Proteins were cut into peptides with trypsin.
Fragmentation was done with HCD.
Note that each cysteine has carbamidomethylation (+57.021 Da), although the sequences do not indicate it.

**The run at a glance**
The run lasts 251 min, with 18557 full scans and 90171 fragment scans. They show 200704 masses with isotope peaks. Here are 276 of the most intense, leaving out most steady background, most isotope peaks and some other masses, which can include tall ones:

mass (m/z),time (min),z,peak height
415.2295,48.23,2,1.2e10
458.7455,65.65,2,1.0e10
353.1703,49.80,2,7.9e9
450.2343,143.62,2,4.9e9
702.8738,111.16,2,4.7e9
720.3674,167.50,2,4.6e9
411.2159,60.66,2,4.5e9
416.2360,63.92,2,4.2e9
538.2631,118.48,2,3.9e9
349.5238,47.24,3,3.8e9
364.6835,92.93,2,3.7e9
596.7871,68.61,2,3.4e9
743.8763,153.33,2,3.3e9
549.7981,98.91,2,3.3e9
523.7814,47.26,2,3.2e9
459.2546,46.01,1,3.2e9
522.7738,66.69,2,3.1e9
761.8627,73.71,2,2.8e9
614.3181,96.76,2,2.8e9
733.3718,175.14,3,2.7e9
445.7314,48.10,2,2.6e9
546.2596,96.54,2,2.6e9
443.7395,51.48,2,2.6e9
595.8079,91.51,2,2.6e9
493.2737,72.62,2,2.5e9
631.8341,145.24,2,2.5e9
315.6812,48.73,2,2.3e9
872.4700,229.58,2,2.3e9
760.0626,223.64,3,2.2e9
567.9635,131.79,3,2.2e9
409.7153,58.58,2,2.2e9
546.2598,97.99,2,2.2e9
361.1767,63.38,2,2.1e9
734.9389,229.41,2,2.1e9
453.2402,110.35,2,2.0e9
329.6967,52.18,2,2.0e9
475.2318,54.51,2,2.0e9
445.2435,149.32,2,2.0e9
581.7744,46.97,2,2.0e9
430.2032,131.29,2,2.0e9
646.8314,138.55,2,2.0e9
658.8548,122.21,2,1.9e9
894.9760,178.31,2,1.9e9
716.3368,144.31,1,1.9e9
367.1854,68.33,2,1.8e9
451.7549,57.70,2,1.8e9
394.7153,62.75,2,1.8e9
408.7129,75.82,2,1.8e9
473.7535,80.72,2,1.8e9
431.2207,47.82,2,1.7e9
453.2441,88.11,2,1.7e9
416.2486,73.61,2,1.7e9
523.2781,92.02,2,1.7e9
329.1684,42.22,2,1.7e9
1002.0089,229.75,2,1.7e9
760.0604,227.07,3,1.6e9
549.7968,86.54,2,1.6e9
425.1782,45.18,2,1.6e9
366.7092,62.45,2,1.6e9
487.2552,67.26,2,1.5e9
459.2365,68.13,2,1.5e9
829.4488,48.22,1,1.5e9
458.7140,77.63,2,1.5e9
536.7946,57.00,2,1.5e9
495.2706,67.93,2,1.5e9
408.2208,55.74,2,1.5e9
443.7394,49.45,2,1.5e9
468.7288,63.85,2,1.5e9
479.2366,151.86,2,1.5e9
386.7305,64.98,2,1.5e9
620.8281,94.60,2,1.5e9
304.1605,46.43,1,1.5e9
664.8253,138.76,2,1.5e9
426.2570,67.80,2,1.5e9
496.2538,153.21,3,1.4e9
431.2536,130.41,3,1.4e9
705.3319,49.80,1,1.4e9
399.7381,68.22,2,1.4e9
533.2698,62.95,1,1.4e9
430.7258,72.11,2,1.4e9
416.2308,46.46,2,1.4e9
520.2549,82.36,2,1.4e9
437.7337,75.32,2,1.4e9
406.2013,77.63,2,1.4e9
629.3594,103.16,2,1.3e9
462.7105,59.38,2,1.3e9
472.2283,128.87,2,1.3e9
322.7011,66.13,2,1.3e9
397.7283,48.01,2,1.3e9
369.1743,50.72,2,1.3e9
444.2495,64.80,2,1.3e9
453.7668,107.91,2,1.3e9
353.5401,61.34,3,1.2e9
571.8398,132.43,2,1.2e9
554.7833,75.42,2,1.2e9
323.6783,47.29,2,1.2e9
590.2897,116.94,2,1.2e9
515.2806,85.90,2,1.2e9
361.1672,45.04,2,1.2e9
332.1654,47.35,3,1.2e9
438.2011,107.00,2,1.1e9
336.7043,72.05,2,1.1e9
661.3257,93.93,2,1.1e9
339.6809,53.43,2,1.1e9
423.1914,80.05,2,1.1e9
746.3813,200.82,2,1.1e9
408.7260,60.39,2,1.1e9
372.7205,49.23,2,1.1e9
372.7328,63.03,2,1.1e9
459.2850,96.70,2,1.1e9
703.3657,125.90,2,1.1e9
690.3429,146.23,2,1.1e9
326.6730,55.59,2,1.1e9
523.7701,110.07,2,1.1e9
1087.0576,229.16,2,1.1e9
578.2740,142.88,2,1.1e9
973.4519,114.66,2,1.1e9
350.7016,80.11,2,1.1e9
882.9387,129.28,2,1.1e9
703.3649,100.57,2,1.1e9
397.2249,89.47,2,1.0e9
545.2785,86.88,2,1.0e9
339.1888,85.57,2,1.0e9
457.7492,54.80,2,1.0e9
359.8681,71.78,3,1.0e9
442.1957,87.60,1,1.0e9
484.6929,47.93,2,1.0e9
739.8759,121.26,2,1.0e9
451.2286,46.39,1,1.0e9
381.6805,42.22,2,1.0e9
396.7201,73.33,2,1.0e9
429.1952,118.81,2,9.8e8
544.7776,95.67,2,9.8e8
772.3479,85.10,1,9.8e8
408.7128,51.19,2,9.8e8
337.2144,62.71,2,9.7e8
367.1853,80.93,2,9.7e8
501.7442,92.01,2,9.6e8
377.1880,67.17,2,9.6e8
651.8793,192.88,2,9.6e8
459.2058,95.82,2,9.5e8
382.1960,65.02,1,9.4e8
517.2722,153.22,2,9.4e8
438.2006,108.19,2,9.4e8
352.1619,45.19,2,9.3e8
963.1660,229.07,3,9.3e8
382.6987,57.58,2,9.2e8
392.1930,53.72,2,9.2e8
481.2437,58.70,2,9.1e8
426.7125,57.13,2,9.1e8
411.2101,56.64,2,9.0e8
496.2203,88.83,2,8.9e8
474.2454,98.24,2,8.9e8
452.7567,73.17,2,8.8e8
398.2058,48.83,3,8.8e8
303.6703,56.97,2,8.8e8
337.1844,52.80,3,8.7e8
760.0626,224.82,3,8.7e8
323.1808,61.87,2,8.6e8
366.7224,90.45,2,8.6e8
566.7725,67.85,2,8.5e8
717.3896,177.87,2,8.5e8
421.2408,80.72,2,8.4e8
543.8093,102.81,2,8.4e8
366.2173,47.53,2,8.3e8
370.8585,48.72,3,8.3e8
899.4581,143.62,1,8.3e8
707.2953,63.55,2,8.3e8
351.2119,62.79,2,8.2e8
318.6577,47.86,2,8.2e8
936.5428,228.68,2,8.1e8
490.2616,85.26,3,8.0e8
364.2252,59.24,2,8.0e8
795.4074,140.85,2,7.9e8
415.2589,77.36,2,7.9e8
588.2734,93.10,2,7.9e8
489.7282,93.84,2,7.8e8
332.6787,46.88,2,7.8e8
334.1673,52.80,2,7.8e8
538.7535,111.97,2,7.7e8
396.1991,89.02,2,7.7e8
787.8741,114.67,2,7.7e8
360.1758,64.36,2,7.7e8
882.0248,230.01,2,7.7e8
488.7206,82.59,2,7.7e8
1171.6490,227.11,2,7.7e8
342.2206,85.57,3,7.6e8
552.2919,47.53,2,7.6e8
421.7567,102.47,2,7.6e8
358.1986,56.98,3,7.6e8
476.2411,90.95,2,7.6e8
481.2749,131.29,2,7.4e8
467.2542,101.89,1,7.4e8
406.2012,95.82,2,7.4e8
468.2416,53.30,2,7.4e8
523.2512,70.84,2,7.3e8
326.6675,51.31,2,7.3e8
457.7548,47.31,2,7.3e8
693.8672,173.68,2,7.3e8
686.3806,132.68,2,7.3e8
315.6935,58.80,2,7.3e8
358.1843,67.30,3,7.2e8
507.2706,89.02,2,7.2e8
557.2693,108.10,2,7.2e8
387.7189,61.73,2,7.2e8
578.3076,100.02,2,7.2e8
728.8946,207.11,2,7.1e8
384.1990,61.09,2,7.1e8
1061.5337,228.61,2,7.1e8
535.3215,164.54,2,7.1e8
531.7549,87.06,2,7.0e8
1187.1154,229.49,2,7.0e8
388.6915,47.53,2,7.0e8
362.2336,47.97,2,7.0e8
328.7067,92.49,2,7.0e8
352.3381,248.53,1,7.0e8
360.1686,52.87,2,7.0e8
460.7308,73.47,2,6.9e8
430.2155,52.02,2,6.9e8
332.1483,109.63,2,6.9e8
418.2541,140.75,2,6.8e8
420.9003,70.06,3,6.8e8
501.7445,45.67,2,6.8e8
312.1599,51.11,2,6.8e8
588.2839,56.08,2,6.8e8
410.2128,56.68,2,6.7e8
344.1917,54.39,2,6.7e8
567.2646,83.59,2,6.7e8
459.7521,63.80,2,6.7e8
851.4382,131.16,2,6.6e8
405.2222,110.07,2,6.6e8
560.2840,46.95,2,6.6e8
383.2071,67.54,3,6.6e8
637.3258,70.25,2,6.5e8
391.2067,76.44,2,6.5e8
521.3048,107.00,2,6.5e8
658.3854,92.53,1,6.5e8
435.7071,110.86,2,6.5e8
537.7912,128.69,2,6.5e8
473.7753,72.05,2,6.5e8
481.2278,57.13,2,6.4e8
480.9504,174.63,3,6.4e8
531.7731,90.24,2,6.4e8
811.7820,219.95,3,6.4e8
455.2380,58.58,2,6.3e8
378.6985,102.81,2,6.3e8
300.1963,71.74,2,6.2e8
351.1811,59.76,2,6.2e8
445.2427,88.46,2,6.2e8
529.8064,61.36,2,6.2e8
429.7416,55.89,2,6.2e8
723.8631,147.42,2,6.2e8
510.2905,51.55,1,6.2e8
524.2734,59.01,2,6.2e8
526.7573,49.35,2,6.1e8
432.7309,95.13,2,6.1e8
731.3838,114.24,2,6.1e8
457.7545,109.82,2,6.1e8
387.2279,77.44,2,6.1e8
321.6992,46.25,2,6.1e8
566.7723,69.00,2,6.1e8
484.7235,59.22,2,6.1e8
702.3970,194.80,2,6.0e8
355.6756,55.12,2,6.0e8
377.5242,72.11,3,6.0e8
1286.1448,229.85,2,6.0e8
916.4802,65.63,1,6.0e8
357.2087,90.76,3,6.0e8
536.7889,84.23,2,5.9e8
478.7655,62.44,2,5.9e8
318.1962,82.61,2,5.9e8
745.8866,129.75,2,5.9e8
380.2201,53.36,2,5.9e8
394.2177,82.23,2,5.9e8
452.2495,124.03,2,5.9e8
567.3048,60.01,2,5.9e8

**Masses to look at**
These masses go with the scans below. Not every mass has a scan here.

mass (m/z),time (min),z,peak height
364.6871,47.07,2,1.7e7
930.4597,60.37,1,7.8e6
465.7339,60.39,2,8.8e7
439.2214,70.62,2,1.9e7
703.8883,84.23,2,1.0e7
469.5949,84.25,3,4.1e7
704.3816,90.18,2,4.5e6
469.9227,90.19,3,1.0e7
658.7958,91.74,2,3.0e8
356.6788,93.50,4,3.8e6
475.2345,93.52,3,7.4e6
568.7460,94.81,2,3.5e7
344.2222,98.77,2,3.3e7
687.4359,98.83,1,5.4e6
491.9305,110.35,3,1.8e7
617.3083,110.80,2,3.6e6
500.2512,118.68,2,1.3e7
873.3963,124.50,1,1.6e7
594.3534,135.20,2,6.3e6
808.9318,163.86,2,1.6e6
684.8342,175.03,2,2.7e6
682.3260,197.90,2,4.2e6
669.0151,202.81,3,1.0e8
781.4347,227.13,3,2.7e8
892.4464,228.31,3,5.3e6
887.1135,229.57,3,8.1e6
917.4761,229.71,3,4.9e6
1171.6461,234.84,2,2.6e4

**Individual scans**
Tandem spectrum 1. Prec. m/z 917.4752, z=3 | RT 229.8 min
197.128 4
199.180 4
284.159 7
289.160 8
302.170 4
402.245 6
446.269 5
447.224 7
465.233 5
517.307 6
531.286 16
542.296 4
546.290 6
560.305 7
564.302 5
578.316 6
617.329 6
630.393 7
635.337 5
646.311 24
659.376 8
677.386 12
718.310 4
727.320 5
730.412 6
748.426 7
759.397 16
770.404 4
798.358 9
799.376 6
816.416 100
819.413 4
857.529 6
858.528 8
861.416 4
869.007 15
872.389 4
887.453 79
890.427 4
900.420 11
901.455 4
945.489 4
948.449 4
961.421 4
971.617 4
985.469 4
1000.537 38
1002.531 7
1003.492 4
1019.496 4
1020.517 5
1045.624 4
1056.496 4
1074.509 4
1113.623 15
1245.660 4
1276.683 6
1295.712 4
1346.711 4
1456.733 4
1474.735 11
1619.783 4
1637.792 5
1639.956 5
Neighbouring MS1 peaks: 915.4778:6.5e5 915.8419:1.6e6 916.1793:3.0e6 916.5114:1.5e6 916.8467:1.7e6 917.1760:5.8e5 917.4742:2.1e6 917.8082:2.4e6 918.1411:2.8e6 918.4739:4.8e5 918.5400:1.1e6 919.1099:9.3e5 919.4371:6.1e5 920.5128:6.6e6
Fragment matches: 289.160 = y2 +NR, 402.245 = y3 +I, 531.286 = y4 +E, 646.311 = y5 +D, 759.397 = y6 +L, 816.416 = y7 +G, 887.453 = y8 +A, 1000.537 = y9 +I, 1113.623 = y10 +L, 1276.683 = y11 +Y, 465.233 = b4, 578.316 = b5 +L, 677.386 = b6 +V, 748.426 = b7 +A, 1474.735 = b15, 1637.792 = b16 +Y, 197.128 = b2-H2O, 447.224 = b4-H2O, 560.305 = b5-H2O, 659.376 = b6-H2O, 730.412 = b7-H2O, 945.489 = b10-H2O, 1002.531 = b11-H2O, 1456.733 = b15-H2O, 1619.783 = b16-H2O
Candidates, best first:
1. ITYSLVAGGTGPLDEYLIAGLDEINR 98%

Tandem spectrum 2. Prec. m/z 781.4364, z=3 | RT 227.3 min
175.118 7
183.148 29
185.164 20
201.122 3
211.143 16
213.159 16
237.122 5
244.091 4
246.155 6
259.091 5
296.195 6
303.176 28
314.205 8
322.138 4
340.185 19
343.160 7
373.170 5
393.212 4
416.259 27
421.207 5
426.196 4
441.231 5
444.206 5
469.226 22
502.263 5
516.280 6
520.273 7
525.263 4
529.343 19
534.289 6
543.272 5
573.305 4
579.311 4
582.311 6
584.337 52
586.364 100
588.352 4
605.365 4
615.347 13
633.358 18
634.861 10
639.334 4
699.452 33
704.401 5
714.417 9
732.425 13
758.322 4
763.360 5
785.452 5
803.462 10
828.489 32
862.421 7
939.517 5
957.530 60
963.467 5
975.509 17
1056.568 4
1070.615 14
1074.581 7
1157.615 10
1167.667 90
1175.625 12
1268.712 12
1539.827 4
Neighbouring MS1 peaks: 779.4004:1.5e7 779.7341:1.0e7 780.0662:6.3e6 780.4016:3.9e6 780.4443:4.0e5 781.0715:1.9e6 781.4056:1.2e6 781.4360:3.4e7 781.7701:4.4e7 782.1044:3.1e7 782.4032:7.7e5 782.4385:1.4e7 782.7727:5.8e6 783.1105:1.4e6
Fragment matches: no ion series assigned
Candidates, best first: unidentified

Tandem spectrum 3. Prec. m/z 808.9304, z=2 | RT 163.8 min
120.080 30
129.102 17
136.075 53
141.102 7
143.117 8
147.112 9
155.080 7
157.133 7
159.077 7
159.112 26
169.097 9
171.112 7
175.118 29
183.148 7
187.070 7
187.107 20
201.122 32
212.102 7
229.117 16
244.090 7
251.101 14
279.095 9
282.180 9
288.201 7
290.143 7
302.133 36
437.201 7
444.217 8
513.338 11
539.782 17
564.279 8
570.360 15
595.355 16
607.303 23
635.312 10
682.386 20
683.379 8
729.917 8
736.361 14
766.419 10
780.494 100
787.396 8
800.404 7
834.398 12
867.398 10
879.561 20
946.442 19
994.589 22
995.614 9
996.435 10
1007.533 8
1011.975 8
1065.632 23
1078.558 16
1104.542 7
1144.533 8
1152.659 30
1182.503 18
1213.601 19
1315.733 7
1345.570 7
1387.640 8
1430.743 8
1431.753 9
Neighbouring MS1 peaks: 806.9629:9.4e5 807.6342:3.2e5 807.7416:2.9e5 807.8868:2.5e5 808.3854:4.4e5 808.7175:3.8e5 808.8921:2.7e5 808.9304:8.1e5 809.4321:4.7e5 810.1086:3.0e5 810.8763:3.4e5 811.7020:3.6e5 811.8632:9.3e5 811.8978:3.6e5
Fragment matches: 147.112 = y1 +K, 513.338 = y5, 570.360 = y6 +G, 780.494 = y8 +PL, 879.561 = y9 +V, 994.589 = y10 +D, 1065.632 = y11 +A, 1152.659 = y12 +S, 1315.733 = y13 +Y, 1430.743 = y14 +D, 187.107 = b2 +SV, 302.133 = b3 +D, 129.102 = y1-H2O, 169.097 = b2-H2O, 159.112 = a2, 800.404 = p-NH3++, 143.117 = LG-CO internal, 155.080 = GP internal, 159.077 = SA internal, 171.112 = LG internal, 187.070 = AD internal, 212.102 = GPG internal, 251.101 = YS internal, 279.095 = DY internal, 136.075 = immonium Y, 1431.753 = y14 13C
Candidates, best first:
1. SVDYSADVPLGPGIVK 99%

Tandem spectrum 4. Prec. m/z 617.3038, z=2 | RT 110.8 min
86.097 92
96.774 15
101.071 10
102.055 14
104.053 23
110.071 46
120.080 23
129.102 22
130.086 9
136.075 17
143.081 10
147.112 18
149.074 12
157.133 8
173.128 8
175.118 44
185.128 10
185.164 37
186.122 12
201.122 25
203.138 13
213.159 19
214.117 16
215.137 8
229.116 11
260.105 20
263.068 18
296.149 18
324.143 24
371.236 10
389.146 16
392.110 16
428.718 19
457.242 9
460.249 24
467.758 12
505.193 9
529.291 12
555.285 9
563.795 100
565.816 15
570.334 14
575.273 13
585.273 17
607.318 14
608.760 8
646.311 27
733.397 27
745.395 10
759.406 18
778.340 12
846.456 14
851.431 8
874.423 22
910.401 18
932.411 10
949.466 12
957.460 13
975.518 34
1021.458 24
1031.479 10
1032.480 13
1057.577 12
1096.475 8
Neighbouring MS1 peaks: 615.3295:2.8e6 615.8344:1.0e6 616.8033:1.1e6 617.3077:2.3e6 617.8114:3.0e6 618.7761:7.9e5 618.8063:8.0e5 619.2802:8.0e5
Fragment matches: 175.118 = y1 +R, 460.249 = y4 +GEV, 575.273 = y5 +D, 646.311 = y6 +A, 874.423 = y8 +DL, 1021.458 = y9 +M(+15.99), 213.159 = b2 +VI, 957.460 = y9-CH4SO, 185.164 = a2, 86.097 = immonium L/I, 102.055 = immonium E, 104.053 = immonium M
Candidates, best first:
1. VIM(+15.99)DLADGEVR 90%

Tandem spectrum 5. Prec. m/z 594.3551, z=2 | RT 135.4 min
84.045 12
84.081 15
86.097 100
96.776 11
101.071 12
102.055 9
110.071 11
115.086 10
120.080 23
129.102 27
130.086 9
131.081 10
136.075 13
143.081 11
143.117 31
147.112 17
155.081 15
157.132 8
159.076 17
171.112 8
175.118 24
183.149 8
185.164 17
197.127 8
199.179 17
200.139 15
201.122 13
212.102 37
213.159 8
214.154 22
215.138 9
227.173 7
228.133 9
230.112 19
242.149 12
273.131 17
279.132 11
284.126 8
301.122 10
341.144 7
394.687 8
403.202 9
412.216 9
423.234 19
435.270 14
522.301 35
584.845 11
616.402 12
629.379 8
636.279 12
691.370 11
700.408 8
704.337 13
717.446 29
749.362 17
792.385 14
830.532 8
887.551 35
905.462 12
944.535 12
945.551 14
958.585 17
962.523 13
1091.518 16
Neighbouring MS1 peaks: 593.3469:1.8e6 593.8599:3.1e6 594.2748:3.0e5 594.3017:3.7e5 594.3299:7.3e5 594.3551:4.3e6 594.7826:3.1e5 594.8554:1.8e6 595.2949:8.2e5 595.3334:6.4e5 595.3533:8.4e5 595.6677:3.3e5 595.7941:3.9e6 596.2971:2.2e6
Fragment matches: 147.112 = y1 +K, 616.402 = y6, 717.446 = y7 +T, 830.532 = y8 +L, 887.551 = y9 +G, 958.585 = y10 +A, 159.076 = b2 +AS, 230.112 = b3 +A, 129.102 = y1-H2O, 130.086 = y1-NH3, 435.270 = y9-H2O++, 212.102 = b3-H2O, 131.081 = a2, 242.149 = AGL internal, 84.081 = immonium K-NH3, 86.097 = immonium L/I
Candidates, best first:
1. ASAAGLTGVVLTK 99%

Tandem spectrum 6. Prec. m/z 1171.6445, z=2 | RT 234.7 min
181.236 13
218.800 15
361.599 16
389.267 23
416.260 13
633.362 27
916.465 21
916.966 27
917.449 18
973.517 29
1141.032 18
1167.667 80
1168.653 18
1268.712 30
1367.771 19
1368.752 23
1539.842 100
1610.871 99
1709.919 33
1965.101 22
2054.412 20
Fragment matches: 416.260 = y4, 1167.667 = y11, 1268.712 = y12 +T, 1367.771 = y13 +V, 1539.842 = y15 +GD, 1610.871 = y16 +A, 1709.919 = y17 +V, 633.362 = b6
Candidates, best first:
1. LVTYGVVAGDVTPIE(+14.02)EIGVIGAR 20%
2. LVTYGVVAGDVTPIEE(+14.02)IGVIGAR 20%

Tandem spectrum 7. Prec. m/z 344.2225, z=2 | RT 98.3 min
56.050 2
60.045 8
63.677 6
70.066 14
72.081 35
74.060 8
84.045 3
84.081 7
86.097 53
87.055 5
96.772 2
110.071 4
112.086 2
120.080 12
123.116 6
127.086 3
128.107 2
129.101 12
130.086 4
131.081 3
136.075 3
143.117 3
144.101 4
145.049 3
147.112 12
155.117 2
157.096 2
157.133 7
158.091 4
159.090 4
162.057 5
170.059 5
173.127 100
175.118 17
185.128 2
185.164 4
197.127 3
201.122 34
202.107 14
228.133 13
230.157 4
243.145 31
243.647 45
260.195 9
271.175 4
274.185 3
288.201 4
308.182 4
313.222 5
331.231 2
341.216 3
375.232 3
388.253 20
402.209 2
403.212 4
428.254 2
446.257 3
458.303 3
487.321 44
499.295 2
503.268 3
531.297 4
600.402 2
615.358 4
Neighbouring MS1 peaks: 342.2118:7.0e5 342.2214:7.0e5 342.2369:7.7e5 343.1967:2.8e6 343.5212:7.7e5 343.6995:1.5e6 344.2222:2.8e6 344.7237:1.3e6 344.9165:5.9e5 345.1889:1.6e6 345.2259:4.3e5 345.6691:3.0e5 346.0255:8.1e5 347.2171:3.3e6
Fragment matches: 147.112 = y1 +K, 260.195 = y2 +L, 331.231 = y3 +A, 388.253 = y4 +G, 487.321 = y5 +V, 600.402 = y6 +L, 201.122 = b2 +SL, 129.101 = y1-H2O, 130.086 = y1-NH3, 313.222 = y3-H2O, 60.045 = a1, 173.127 = a2, 157.096 = VG internal, 157.133 = AL-CO internal, 185.128 = AL internal, 228.133 = VGA internal, 341.216 = LVGA internal, 72.081 = immonium V, 84.081 = immonium K-NH3, 86.097 = immonium L/I
Candidates, best first:
1. SLVGALK 99%

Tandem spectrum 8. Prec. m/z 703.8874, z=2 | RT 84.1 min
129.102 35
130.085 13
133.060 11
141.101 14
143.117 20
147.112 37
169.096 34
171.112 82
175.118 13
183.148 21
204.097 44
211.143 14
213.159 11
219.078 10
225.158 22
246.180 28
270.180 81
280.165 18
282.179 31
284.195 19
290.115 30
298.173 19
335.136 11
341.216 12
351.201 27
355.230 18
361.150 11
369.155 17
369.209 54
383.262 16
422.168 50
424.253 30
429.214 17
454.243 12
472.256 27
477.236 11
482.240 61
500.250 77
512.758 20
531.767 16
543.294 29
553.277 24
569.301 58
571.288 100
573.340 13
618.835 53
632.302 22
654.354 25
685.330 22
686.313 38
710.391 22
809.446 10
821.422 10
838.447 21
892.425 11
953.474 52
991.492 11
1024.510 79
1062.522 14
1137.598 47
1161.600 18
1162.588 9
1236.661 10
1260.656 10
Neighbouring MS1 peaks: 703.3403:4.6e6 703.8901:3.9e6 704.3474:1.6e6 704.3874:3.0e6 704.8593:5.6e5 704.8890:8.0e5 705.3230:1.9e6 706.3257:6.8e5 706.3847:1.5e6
Fragment matches: 147.112 = y1 +K, 246.180 = y2 +V, 710.391 = y6, 838.447 = y7 +Q, 953.474 = y8 +D, 477.236 = y8++, 1024.510 = y9 +A, 512.758 = y9++, 1137.598 = y10 +L, 569.301 = y10++, 1236.661 = y11 +V, 618.835 = y11++, 654.354 = y12++ +A, 171.112 = b2 +VA, 270.180 = b3 +V, 383.262 = b4 +L, 1062.522 = b10, 531.767 = b10++, 1161.600 = b11 +V, 1260.656 = b12 +V, 129.102 = y1-H2O, 130.085 = y1-NH3, 821.422 = y7-NH3, 143.117 = a2, 213.159 = VL internal, 284.195 = AVL internal, 355.230 = AVLA internal
Candidates, best first:
1. VAVLADQHNNVVK 99%

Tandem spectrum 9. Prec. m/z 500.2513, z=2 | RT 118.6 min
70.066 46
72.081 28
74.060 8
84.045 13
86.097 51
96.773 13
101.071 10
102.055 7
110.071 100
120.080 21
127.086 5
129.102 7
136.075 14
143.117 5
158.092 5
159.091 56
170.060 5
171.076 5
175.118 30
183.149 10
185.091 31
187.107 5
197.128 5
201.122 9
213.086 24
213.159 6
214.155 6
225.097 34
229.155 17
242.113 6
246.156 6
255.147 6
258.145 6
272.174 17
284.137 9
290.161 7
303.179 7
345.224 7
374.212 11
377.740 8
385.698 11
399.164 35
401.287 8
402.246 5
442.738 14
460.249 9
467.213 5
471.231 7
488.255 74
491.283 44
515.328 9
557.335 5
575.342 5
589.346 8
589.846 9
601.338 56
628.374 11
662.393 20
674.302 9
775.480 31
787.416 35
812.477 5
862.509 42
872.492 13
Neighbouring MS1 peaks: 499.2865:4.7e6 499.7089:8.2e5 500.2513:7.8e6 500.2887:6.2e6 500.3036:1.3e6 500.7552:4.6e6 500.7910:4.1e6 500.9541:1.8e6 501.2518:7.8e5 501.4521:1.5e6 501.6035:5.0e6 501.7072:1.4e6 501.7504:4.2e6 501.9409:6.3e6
Fragment matches: 175.118 = y1 +R, 303.179 = y3 +AG, 374.212 = y4 +A, 488.255 = y5 +N, 601.338 = y6 +I, 787.416 = y7 +W, 442.738 = y8++ +P, 213.086 = b2 +DP, 399.164 = b3 +W, 158.092 = y1-NH3, 471.231 = y5-NH3, 385.698 = y7-NH3++, 185.091 = a2, 284.137 = PW internal, 70.066 = immonium P, 86.097 = immonium L/I, 159.091 = immonium W
Candidates, best first:
1. DPWINAAGR 99%

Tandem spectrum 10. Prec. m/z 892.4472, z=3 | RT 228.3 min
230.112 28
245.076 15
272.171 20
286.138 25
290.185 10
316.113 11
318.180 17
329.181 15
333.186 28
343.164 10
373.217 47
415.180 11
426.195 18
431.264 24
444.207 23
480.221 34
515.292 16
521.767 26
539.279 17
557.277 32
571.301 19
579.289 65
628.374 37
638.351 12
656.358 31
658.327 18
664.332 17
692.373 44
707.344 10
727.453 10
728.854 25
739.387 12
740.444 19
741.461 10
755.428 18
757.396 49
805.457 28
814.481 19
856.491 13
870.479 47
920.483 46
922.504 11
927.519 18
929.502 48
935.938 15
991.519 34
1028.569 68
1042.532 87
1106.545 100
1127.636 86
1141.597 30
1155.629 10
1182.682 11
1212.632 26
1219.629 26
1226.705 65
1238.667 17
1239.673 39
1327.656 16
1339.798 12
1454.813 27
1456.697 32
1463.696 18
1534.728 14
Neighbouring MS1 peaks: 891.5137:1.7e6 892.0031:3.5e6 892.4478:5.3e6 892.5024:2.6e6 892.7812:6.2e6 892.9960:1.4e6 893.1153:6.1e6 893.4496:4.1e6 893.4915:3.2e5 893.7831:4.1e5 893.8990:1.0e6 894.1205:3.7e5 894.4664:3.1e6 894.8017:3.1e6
Fragment matches: 1106.545 = y10, 1219.629 = y11 +L, 1463.696 = y13 +DE, 1534.728 = y14 +A, 1042.532 = b10, 521.767 = b10++, 1141.597 = b11 +V, 571.301 = b11++, 1212.632 = b12 +A, 1327.656 = b13 +D, 664.332 = b13++, 1456.697 = b14 +E, 728.854 = b14++, 1155.629 = y11-CH4SO, 286.138 = N(+0.98)VA internal, 316.113 = ADE internal, 415.180 = VADE internal
Candidates, best first:
1. EGDAKLTVLN(+0.98)VADELEADLIVM(+15.99)GSR 70%

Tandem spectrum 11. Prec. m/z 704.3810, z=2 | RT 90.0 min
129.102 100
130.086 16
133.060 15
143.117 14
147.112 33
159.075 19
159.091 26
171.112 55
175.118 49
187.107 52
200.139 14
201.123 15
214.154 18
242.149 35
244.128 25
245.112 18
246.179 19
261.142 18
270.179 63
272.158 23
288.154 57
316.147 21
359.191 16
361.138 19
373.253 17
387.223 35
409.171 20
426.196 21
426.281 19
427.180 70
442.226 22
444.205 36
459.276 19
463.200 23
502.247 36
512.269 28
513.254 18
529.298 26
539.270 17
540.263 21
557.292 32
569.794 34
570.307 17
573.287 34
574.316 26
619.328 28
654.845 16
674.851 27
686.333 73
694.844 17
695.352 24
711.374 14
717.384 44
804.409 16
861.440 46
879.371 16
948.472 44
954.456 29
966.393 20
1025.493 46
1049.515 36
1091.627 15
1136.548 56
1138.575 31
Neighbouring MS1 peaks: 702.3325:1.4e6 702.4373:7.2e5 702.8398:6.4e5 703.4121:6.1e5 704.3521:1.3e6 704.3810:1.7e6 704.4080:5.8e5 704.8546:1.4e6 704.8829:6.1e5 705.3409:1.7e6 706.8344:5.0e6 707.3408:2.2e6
Compared with scan 8, this peptide measures about 0.99 Da heavier. The peaks in common include that scan's b2, b3, y1 and y2. Moved by the same mass, divided by the ion's charge: scan 8's y6 to 711.374, y8 to 954.456, y9 to 1025.493, y9++ to 513.254, y10 to 1138.575.
Fragment matches: 147.112 = y1 +K, 246.179 = y2 +V, 574.316 = y5 +N(+0.98)NV, 711.374 = y6 +H, 954.456 = y8 +DQ, 1025.493 = y9 +A, 513.254 = y9++, 1138.575 = y10 +L, 569.794 = y10++, 619.328 = y11++ +V, 654.845 = y12++ +A, 171.112 = b2 +VA, 270.179 = b3 +V, 129.102 = y1-H2O, 130.086 = y1-NH3, 557.292 = y5-NH3, 143.117 = a2
Candidates, best first:
1. VAVLADQHN(+0.98)NVVK 65%
2. VAVLADQHNN(+0.98)VVK 30%

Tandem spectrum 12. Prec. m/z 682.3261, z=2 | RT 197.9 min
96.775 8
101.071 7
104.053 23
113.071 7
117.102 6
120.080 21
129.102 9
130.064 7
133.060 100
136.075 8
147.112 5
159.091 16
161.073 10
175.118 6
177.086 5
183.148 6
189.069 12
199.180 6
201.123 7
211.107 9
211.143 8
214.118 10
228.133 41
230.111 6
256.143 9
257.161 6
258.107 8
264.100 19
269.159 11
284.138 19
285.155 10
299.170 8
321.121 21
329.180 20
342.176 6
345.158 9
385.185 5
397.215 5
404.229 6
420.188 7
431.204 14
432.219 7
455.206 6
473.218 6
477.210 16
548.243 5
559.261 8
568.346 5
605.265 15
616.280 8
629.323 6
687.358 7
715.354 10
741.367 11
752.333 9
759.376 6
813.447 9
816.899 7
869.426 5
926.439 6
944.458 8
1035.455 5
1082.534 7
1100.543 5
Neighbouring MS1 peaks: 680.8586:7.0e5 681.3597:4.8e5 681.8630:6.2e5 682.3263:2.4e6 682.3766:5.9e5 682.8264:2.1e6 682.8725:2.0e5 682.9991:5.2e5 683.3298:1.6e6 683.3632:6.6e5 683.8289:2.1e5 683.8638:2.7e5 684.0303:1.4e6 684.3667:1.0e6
Fragment matches: 133.060 = y1 +N, 264.100 = y2 +M, 321.121 = y3 +G, 420.188 = y4 +V, 477.210 = y5 +G, 548.243 = y6 +A, 605.265 = y7 +G, 752.333 = y8 +F, 1035.455 = y10 +PW, 228.133 = b2 +VQ, 329.180 = b3 +T, 759.376 = b6 +PWF, 944.458 = b9 +GAG, 1100.543 = b11 +VG, 211.107 = b2-NH3, 741.367 = b6-H2O, 869.426 = b8-H2O, 926.439 = b9-H2O, 1082.534 = b11-H2O, 161.073 = GM-CO internal, 189.069 = GM internal, 214.118 = GVG internal, 230.111 = QT internal, 256.143 = PW-CO internal, 284.138 = PW internal, 285.155 = GAGV internal, 345.158 = GVGM internal, 385.185 = TPW internal, 431.204 = PWF internal, 559.261 = PWFGA internal, 616.280 = PWFGAG internal, 101.071 = immonium Q, 104.053 = immonium M, 120.080 = immonium F, 159.091 = immonium W
Candidates, best first:
1. VQTPWFGAGVGMN 99%

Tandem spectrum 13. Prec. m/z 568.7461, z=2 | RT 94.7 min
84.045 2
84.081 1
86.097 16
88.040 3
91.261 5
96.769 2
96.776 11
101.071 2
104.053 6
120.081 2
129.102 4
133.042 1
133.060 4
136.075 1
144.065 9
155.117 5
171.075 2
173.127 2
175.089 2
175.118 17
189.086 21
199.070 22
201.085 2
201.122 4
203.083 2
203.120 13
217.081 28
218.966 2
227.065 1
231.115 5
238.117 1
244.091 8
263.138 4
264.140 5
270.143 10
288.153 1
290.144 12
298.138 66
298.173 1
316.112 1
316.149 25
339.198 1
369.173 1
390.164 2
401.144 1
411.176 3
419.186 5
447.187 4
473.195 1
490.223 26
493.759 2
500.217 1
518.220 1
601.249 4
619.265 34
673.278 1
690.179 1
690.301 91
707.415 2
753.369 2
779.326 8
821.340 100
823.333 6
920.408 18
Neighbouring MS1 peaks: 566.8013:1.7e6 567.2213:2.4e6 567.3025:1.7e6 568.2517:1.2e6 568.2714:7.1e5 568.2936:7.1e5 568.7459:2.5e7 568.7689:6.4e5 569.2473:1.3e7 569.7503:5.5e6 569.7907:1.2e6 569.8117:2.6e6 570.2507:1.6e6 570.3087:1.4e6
Fragment matches: 175.118 = y1 +R, 290.144 = y2 +D, 419.186 = y3 +E, 490.223 = y4 +A, 619.265 = y5 +E, 690.301 = y6 +A, 821.340 = y7 +M, 411.176 = y7++, 920.408 = y8 +V, 217.081 = b2 +DT, 316.149 = b3 +V, 447.187 = b4 +M, 518.220 = b5 +A, 473.195 = y4-NH3, 601.249 = y5-H2O, 673.278 = y6-NH3, 199.070 = b2-H2O, 298.138 = b3-H2O, 500.217 = b5-H2O, 88.040 = a1, 189.086 = a2, 288.153 = a3, 173.127 = TV-CO internal, 175.089 = MA-CO internal, 201.085 = AE internal, 201.122 = TV internal, 203.083 = MA internal, 203.120 = VM-CO internal, 231.115 = VM internal, 316.112 = AED internal, 84.045 = immonium E-H2O, 104.053 = immonium M
Candidates, best first:
1. DTVMAEAEDR 99%

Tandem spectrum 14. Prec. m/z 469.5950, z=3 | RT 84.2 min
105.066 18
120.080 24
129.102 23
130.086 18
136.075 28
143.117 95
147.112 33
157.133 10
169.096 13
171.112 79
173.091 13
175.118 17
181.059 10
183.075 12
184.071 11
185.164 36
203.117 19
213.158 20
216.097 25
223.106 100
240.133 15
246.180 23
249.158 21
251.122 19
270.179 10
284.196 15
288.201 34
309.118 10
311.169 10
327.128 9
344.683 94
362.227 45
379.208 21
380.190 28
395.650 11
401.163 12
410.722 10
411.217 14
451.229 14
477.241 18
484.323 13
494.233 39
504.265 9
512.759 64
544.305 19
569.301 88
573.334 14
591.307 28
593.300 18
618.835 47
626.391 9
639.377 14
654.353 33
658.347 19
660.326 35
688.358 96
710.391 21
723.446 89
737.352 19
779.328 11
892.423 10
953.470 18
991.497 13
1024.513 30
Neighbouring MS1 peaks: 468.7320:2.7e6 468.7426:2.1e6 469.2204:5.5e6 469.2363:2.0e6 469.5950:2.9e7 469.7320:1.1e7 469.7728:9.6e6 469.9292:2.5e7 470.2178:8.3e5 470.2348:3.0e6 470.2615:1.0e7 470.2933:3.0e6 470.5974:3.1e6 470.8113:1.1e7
Same neutral mass as scan 8, at another charge and at about the same time. Recurring here: scan 8's y6, y8, y8++, y9, y9++, y10++, y11++ and y12++.
Fragment matches: 147.112 = y1 +K, 246.180 = y2 +V, 573.334 = y5 +NNV, 710.391 = y6 +H, 953.470 = y8 +DQ, 477.241 = y8++, 1024.513 = y9 +A, 512.759 = y9++, 569.301 = y10++ +L, 618.835 = y11++ +V, 654.353 = y12++ +A, 171.112 = b2 +VA, 270.179 = b3 +V, 129.102 = y1-H2O, 130.086 = y1-NH3, 411.217 = y7-NH3++, 143.117 = a2, 284.196 = AVL internal
Candidates, best first:
1. VAVLADQHNNVVK 99%

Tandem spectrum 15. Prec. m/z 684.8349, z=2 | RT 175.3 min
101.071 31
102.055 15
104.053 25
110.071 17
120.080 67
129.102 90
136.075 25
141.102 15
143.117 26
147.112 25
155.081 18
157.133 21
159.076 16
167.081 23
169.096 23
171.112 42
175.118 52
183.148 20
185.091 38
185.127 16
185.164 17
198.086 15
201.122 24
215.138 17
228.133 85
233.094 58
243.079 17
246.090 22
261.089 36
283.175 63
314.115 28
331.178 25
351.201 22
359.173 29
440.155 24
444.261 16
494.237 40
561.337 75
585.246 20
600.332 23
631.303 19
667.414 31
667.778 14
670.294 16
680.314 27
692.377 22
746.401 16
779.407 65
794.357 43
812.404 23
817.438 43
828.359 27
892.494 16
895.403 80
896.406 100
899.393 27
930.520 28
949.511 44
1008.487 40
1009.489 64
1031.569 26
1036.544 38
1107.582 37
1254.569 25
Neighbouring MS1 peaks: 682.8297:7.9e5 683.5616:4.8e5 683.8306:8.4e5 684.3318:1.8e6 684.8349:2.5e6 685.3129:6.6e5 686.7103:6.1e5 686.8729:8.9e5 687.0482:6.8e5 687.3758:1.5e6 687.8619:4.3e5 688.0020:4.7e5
Fragment matches: 147.112 = y1 +K, 351.201 = y3 +GF, 561.337 = y5 +PI, 692.377 = y6 +M, 779.407 = y7 +S, 892.494 = y8 +L, 949.511 = y9 +G, 1036.544 = y10 +S, 1107.582 = y11 +A, 261.089 = b2 +EM, 129.102 = y1-H2O, 243.079 = b2-H2O, 314.115 = b3-H2O, 102.055 = a1, 233.094 = a2, 104.053 = immonium M, 120.080 = immonium F
Candidates, best first:
1. EMASGLSMPIGFK as its M+1 isotope 99%

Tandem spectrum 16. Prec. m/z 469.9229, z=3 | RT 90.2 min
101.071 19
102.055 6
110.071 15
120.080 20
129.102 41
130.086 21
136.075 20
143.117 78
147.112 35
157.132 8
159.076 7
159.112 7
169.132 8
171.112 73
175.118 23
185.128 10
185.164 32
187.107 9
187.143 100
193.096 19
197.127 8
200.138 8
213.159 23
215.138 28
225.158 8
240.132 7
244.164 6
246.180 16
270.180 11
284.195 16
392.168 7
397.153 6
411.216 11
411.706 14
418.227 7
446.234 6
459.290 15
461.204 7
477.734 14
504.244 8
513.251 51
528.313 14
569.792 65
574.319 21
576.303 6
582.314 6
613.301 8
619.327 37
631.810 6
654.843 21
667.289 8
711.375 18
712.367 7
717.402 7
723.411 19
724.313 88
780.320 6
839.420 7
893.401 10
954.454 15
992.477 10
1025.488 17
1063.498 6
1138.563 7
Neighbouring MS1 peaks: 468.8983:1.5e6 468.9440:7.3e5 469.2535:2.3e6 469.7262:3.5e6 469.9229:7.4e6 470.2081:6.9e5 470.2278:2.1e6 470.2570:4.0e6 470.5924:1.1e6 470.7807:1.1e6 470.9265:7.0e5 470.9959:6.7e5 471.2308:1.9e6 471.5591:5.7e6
Compared with scan 14, the neutral mass is about 0.98 Da heavier. The peaks in common include that scan's b2, b3, y1 and y2. Shifted by that mass, divided by the ion's charge: scan 14's y5 to 574.319, y6 to 711.375, y8 to 954.454, y8++ to 477.734, y9 to 1025.488.
Fragment matches: 147.112 = y1 +K, 246.180 = y2 +V, 459.290 = y4 +NV, 574.319 = y5 +N(+0.98), 711.375 = y6 +H, 954.454 = y8 +DQ, 477.734 = y8++, 1025.488 = y9 +A, 513.251 = y9++, 569.792 = y10++ +L, 619.327 = y11++ +V, 654.843 = y12++ +A, 171.112 = b2 +VA, 270.180 = b3 +V, 1063.498 = b10, 129.102 = y1-H2O, 130.086 = y1-NH3, 411.706 = y7-NH3++, 504.244 = y9-H2O++, 143.117 = a2, 157.132 = LA-CO internal, 185.128 = LA internal, 185.164 = VL-CO internal, 213.159 = VL internal, 284.195 = AVL internal, 101.071 = immonium Q, 110.071 = immonium H
Candidates, best first:
1. VAVLADQHN(+0.98)NVVK 95%

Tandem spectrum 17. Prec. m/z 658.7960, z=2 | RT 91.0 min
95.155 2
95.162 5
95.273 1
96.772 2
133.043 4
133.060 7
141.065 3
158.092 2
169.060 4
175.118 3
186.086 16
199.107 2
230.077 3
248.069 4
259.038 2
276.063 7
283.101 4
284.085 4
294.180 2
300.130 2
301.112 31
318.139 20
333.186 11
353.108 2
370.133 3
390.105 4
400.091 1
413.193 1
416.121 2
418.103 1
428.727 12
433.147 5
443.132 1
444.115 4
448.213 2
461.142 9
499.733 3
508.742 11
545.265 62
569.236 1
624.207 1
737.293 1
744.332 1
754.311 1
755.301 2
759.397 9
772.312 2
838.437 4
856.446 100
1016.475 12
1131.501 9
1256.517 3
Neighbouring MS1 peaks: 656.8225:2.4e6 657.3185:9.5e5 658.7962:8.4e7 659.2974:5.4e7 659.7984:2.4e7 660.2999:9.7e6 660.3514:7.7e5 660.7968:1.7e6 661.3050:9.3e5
Fragment matches: 175.118 = y1 +R, 333.186 = y3 +SA, 448.213 = y4 +D, 545.265 = y5 +P, 759.397 = y7 +TL, 856.446 = y8 +P, 428.727 = y8++, 1016.475 = y9 +C, 508.742 = y9++, 1131.501 = y10 +D, 186.086 = b2 +AN, 301.112 = b3 +D, 461.142 = b4 +C, 838.437 = y8-H2O, 499.733 = y9-H2O++, 169.060 = b2-NH3, 283.101 = b3-H2O, 284.085 = b3-NH3, 443.132 = b4-H2O, 444.115 = b4-NH3, 754.311 = b7-H2O, 755.301 = b7-NH3, 158.092 = a2, 433.147 = a4, 199.107 = PT internal, 230.077 = ND internal, 248.069 = DC-CO internal, 276.063 = DC internal, 390.105 = NDC internal, 133.043 = immonium C(cam)
Candidates, best first:
1. ANDCPTLPDSAR 99%

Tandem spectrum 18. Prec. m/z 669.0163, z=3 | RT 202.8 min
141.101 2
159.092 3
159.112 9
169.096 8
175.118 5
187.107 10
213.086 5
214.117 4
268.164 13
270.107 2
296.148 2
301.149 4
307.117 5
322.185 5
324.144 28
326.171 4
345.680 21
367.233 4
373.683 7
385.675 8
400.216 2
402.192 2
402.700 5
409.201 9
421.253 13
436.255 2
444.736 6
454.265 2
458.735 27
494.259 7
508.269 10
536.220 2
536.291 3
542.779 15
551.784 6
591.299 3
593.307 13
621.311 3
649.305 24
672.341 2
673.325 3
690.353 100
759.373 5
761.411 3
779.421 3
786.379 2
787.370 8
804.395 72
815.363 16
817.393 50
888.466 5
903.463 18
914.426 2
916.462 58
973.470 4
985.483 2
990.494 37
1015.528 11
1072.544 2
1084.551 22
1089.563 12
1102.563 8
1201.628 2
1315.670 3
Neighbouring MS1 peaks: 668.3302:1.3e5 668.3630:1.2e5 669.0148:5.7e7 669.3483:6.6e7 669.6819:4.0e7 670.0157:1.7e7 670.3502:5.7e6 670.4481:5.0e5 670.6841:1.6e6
Fragment matches: 175.118 = y1 +R, 322.185 = y2 +F, 421.253 = y3 +V, 690.353 = y6 +PGD, 345.680 = y6++, 804.395 = y7 +N, 402.700 = y7++, 903.463 = y8 +V, 990.494 = y9 +S, 1089.563 = y10 +V, 324.144 = b2 +WH, 916.462 = b8, 458.735 = b8++, 1015.528 = b9 +V, 508.269 = b9++, 1102.563 = b10 +S, 551.784 = b10++, 1201.628 = b11 +V, 1315.670 = b12 +N, 672.341 = y6-H2O, 673.325 = y6-NH3, 786.379 = y7-H2O, 787.370 = y7-NH3, 973.470 = y9-NH3, 1072.544 = y10-NH3, 1084.551 = b10-H2O, 542.779 = b10-H2O++, 296.148 = a2, 888.466 = a8, 141.101 = PA-CO internal, 159.112 = VS-CO internal, 169.096 = PA internal, 187.107 = VS internal, 214.117 = VN internal, 270.107 = PGD internal, 301.149 = SVN internal, 400.216 = VSVN internal, 159.092 = immonium W
Candidates, best first:
1. WHPE(+14.02)IPAAVSVNPGDVFR 75%

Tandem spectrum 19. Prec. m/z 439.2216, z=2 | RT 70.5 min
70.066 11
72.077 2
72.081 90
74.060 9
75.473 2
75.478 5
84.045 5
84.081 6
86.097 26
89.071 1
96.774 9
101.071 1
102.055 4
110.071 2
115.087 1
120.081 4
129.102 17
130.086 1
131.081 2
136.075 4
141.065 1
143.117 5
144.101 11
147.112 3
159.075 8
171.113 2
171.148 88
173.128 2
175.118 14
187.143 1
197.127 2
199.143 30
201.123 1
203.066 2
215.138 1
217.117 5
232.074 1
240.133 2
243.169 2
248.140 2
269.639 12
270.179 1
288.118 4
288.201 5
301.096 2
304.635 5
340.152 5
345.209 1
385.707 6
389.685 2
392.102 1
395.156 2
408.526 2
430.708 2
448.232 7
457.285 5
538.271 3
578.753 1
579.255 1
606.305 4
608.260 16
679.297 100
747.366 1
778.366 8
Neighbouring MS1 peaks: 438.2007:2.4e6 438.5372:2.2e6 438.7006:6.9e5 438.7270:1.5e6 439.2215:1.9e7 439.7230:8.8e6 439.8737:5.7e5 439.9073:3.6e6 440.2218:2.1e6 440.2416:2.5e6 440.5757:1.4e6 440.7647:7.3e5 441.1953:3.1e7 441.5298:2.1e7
Fragment matches: 175.118 = y1 +R, 288.201 = y2 +L, 448.232 = y3 +C, 608.260 = y4 +C, 304.635 = y4++, 679.297 = y5 +A, 340.152 = y5++, 778.366 = y6 +V, 389.685 = y6++, 199.143 = b2 +VV, 270.179 = b3 +A, 171.148 = a2, 430.708 = p-NH3++, 143.117 = VA-CO internal, 171.113 = VA internal, 232.074 = AC internal, 392.102 = ACC internal, 72.081 = immonium V, 86.097 = immonium L/I
Candidates, best first:
1. VVACCLR 99%

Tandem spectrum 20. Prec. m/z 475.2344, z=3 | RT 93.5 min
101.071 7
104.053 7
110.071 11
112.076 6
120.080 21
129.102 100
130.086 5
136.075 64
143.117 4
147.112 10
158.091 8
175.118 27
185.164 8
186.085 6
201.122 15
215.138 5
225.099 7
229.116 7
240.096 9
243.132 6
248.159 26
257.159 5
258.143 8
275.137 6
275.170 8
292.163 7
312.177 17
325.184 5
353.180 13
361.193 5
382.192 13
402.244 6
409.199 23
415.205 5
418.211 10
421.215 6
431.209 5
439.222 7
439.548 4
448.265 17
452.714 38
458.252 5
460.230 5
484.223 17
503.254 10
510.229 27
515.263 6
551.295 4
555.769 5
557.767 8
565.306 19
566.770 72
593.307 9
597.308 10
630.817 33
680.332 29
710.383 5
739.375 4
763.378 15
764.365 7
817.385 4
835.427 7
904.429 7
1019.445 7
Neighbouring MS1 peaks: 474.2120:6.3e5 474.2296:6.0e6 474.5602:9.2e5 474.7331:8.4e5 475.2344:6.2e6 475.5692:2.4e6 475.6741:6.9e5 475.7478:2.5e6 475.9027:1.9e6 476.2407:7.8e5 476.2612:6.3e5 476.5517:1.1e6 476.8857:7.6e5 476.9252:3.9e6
Fragment matches: 175.118 = y1 +R, 402.244 = y3 +QV, 565.306 = y4 +Y, 680.332 = y5 +D, 817.385 = y6 +H, 409.199 = y6++, 904.429 = y7 +S, 452.714 = y7++, 1019.445 = y8 +D, 510.229 = y8++, 566.770 = y9++ +I, 630.817 = y10++ +K, 292.163 = b2 +YK, 158.091 = y1-NH3, 257.159 = y2-NH3, 557.767 = y9-H2O++, 275.137 = b2-NH3, 201.122 = ID-CO internal, 225.099 = SH internal, 229.116 = ID internal, 101.071 = immonium Q, 110.071 = immonium H, 136.075 = immonium Y
Candidates, best first:
1. YKIDSHDYQVR 99%

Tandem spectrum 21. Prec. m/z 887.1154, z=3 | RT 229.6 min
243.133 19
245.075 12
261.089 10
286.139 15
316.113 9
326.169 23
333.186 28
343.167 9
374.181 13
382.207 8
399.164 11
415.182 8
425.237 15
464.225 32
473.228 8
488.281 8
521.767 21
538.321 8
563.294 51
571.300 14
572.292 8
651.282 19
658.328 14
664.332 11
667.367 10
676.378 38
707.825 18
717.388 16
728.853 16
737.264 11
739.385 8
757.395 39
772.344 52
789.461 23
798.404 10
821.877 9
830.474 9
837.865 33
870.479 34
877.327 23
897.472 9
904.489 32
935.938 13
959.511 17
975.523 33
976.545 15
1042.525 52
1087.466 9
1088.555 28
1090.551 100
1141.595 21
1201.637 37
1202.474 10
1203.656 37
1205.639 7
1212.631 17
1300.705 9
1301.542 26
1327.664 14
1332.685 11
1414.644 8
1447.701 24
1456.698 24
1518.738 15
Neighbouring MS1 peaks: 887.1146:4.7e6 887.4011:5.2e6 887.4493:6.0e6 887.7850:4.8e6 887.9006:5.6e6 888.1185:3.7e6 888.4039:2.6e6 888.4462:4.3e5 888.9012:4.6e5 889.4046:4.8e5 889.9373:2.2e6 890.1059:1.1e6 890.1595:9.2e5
Fragment matches: 1090.551 = y10, 1332.685 = y12 +EL, 1447.701 = y13 +D, 1518.738 = y14 +A, 1042.525 = b10, 521.767 = b10++, 1141.595 = b11 +V, 571.300 = b11++, 1212.631 = b12 +A, 1327.664 = b13 +D, 664.332 = b13++, 1456.698 = b14 +E, 728.853 = b14++, 658.328 = y12-NH3++, 286.139 = N(+0.98)VA internal, 316.113 = ADE internal
Candidates, best first:
1. EGDAKLTVLN(+0.98)VADELEADLIVMGSR 55%

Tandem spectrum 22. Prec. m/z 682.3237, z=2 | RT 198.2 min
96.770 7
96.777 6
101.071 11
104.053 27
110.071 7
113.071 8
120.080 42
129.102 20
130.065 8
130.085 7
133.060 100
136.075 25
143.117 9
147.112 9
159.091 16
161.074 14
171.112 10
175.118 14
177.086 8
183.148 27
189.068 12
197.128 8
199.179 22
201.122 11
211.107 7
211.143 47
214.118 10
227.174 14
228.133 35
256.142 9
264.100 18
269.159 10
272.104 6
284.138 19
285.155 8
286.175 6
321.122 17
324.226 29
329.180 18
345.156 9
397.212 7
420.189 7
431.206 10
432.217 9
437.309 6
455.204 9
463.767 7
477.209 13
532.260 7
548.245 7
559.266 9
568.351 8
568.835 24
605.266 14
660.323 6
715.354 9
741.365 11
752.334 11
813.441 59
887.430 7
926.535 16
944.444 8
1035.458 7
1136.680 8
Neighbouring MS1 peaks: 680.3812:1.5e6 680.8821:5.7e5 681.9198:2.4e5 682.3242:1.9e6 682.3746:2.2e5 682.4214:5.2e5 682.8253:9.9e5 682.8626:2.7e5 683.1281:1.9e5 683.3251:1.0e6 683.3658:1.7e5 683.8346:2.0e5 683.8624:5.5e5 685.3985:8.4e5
Same precursor as scan 12 and at about the same time. Recurring here: scan 12's y2, y3, y4, y5, y6, y7, y8 and y10.
Fragment matches: 133.060 = y1 +N, 264.100 = y2 +M, 321.122 = y3 +G, 420.189 = y4 +V, 477.209 = y5 +G, 548.245 = y6 +A, 605.266 = y7 +G, 752.334 = y8 +F, 1035.458 = y10 +PW, 228.133 = b2 +VQ, 329.180 = b3 +T, 887.430 = b8, 944.444 = b9 +G, 211.107 = b2-NH3, 741.365 = b6-H2O, 214.118 = GVG internal, 285.155 = GAGV internal, 345.156 = GVGM internal, 431.206 = PWF internal, 559.266 = PWFGA internal, 101.071 = immonium Q, 104.053 = immonium M, 120.080 = immonium F, 159.091 = immonium W
Candidates, best first:
1. VQTPWFGAGVGMN 99%

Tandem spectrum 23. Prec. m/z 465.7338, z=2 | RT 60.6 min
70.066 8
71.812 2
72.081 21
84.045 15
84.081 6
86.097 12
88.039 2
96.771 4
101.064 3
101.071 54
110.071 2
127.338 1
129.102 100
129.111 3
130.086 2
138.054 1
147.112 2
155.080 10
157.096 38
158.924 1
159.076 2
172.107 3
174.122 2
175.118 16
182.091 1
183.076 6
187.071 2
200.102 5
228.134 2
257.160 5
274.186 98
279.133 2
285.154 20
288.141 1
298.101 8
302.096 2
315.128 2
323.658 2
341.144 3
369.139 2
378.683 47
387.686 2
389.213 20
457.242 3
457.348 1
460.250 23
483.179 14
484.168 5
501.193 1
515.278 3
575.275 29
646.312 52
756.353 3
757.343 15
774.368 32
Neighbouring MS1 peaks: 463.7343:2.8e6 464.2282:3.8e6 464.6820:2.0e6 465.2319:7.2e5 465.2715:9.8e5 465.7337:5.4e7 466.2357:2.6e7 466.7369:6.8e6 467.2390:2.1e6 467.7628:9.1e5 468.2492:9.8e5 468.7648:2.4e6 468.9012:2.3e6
Fragment matches: 175.118 = y1 +R, 274.186 = y2 +V, 389.213 = y3 +D, 460.250 = y4 +A, 575.275 = y5 +D, 288.141 = y5++, 646.312 = y6 +A, 323.658 = y6++, 774.368 = y7 +Q, 387.686 = y7++, 157.096 = b2 +GV, 285.154 = b3 +Q, 756.353 = b8, 279.133 = y5-H2O++, 757.343 = y7-NH3, 378.683 = y7-H2O++, 129.102 = a2, 257.160 = a3, 159.076 = AD-CO internal, 172.107 = QA-CO internal, 187.071 = AD internal, 200.102 = QA internal, 228.134 = VQ internal, 302.096 = DAD internal, 315.128 = QAD internal, 72.081 = immonium V, 84.045 = immonium Q-NH3, 88.039 = immonium D, 101.071 = immonium Q, 129.111 = immonium R
Candidates, best first:
1. GVQADADVR 99%

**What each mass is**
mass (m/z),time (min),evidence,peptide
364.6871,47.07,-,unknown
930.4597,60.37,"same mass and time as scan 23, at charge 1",GVQADADVR
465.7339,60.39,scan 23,GVQADADVR
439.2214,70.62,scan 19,VVACCLR
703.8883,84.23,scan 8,VAVLADQHNNVVK
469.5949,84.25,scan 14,VAVLADQHNNVVK
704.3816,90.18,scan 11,VAVLADQHN(+0.98)NVVK (site uncertain)
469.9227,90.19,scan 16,VAVLADQHN(+0.98)NVVK
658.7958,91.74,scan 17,ANDCPTLPDSAR
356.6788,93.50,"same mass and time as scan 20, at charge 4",YKIDSHDYQVR
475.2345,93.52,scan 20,YKIDSHDYQVR
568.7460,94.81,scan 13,DTVMAEAEDR
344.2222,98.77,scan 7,SLVGALK
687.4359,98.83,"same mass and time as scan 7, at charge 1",SLVGALK
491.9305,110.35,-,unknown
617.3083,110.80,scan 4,VIM(+15.99)DLADGEVR
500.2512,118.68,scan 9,DPWINAAGR
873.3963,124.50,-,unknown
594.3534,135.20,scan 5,ASAAGLTGVVLTK
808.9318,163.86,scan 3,SVDYSADVPLGPGIVK
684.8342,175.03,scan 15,EMASGLSMPIGFK as its M+1 isotope
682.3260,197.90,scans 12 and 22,VQTPWFGAGVGMN
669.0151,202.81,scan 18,WHPE(+14.02)IPAAVSVNPGDVFR (uncertain)
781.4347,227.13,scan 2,unknown
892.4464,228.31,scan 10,EGDAKLTVLN(+0.98)VADELEADLIVM(+15.99)GSR (uncertain)
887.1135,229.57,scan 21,EGDAKLTVLN(+0.98)VADELEADLIVMGSR (uncertain)
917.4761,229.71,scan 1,ITYSLVAGGTGPLDEYLIAGLDEINR
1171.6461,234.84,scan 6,LVTYGVVAGDVTPIE(+14.02)EIGVIGAR (only a guess)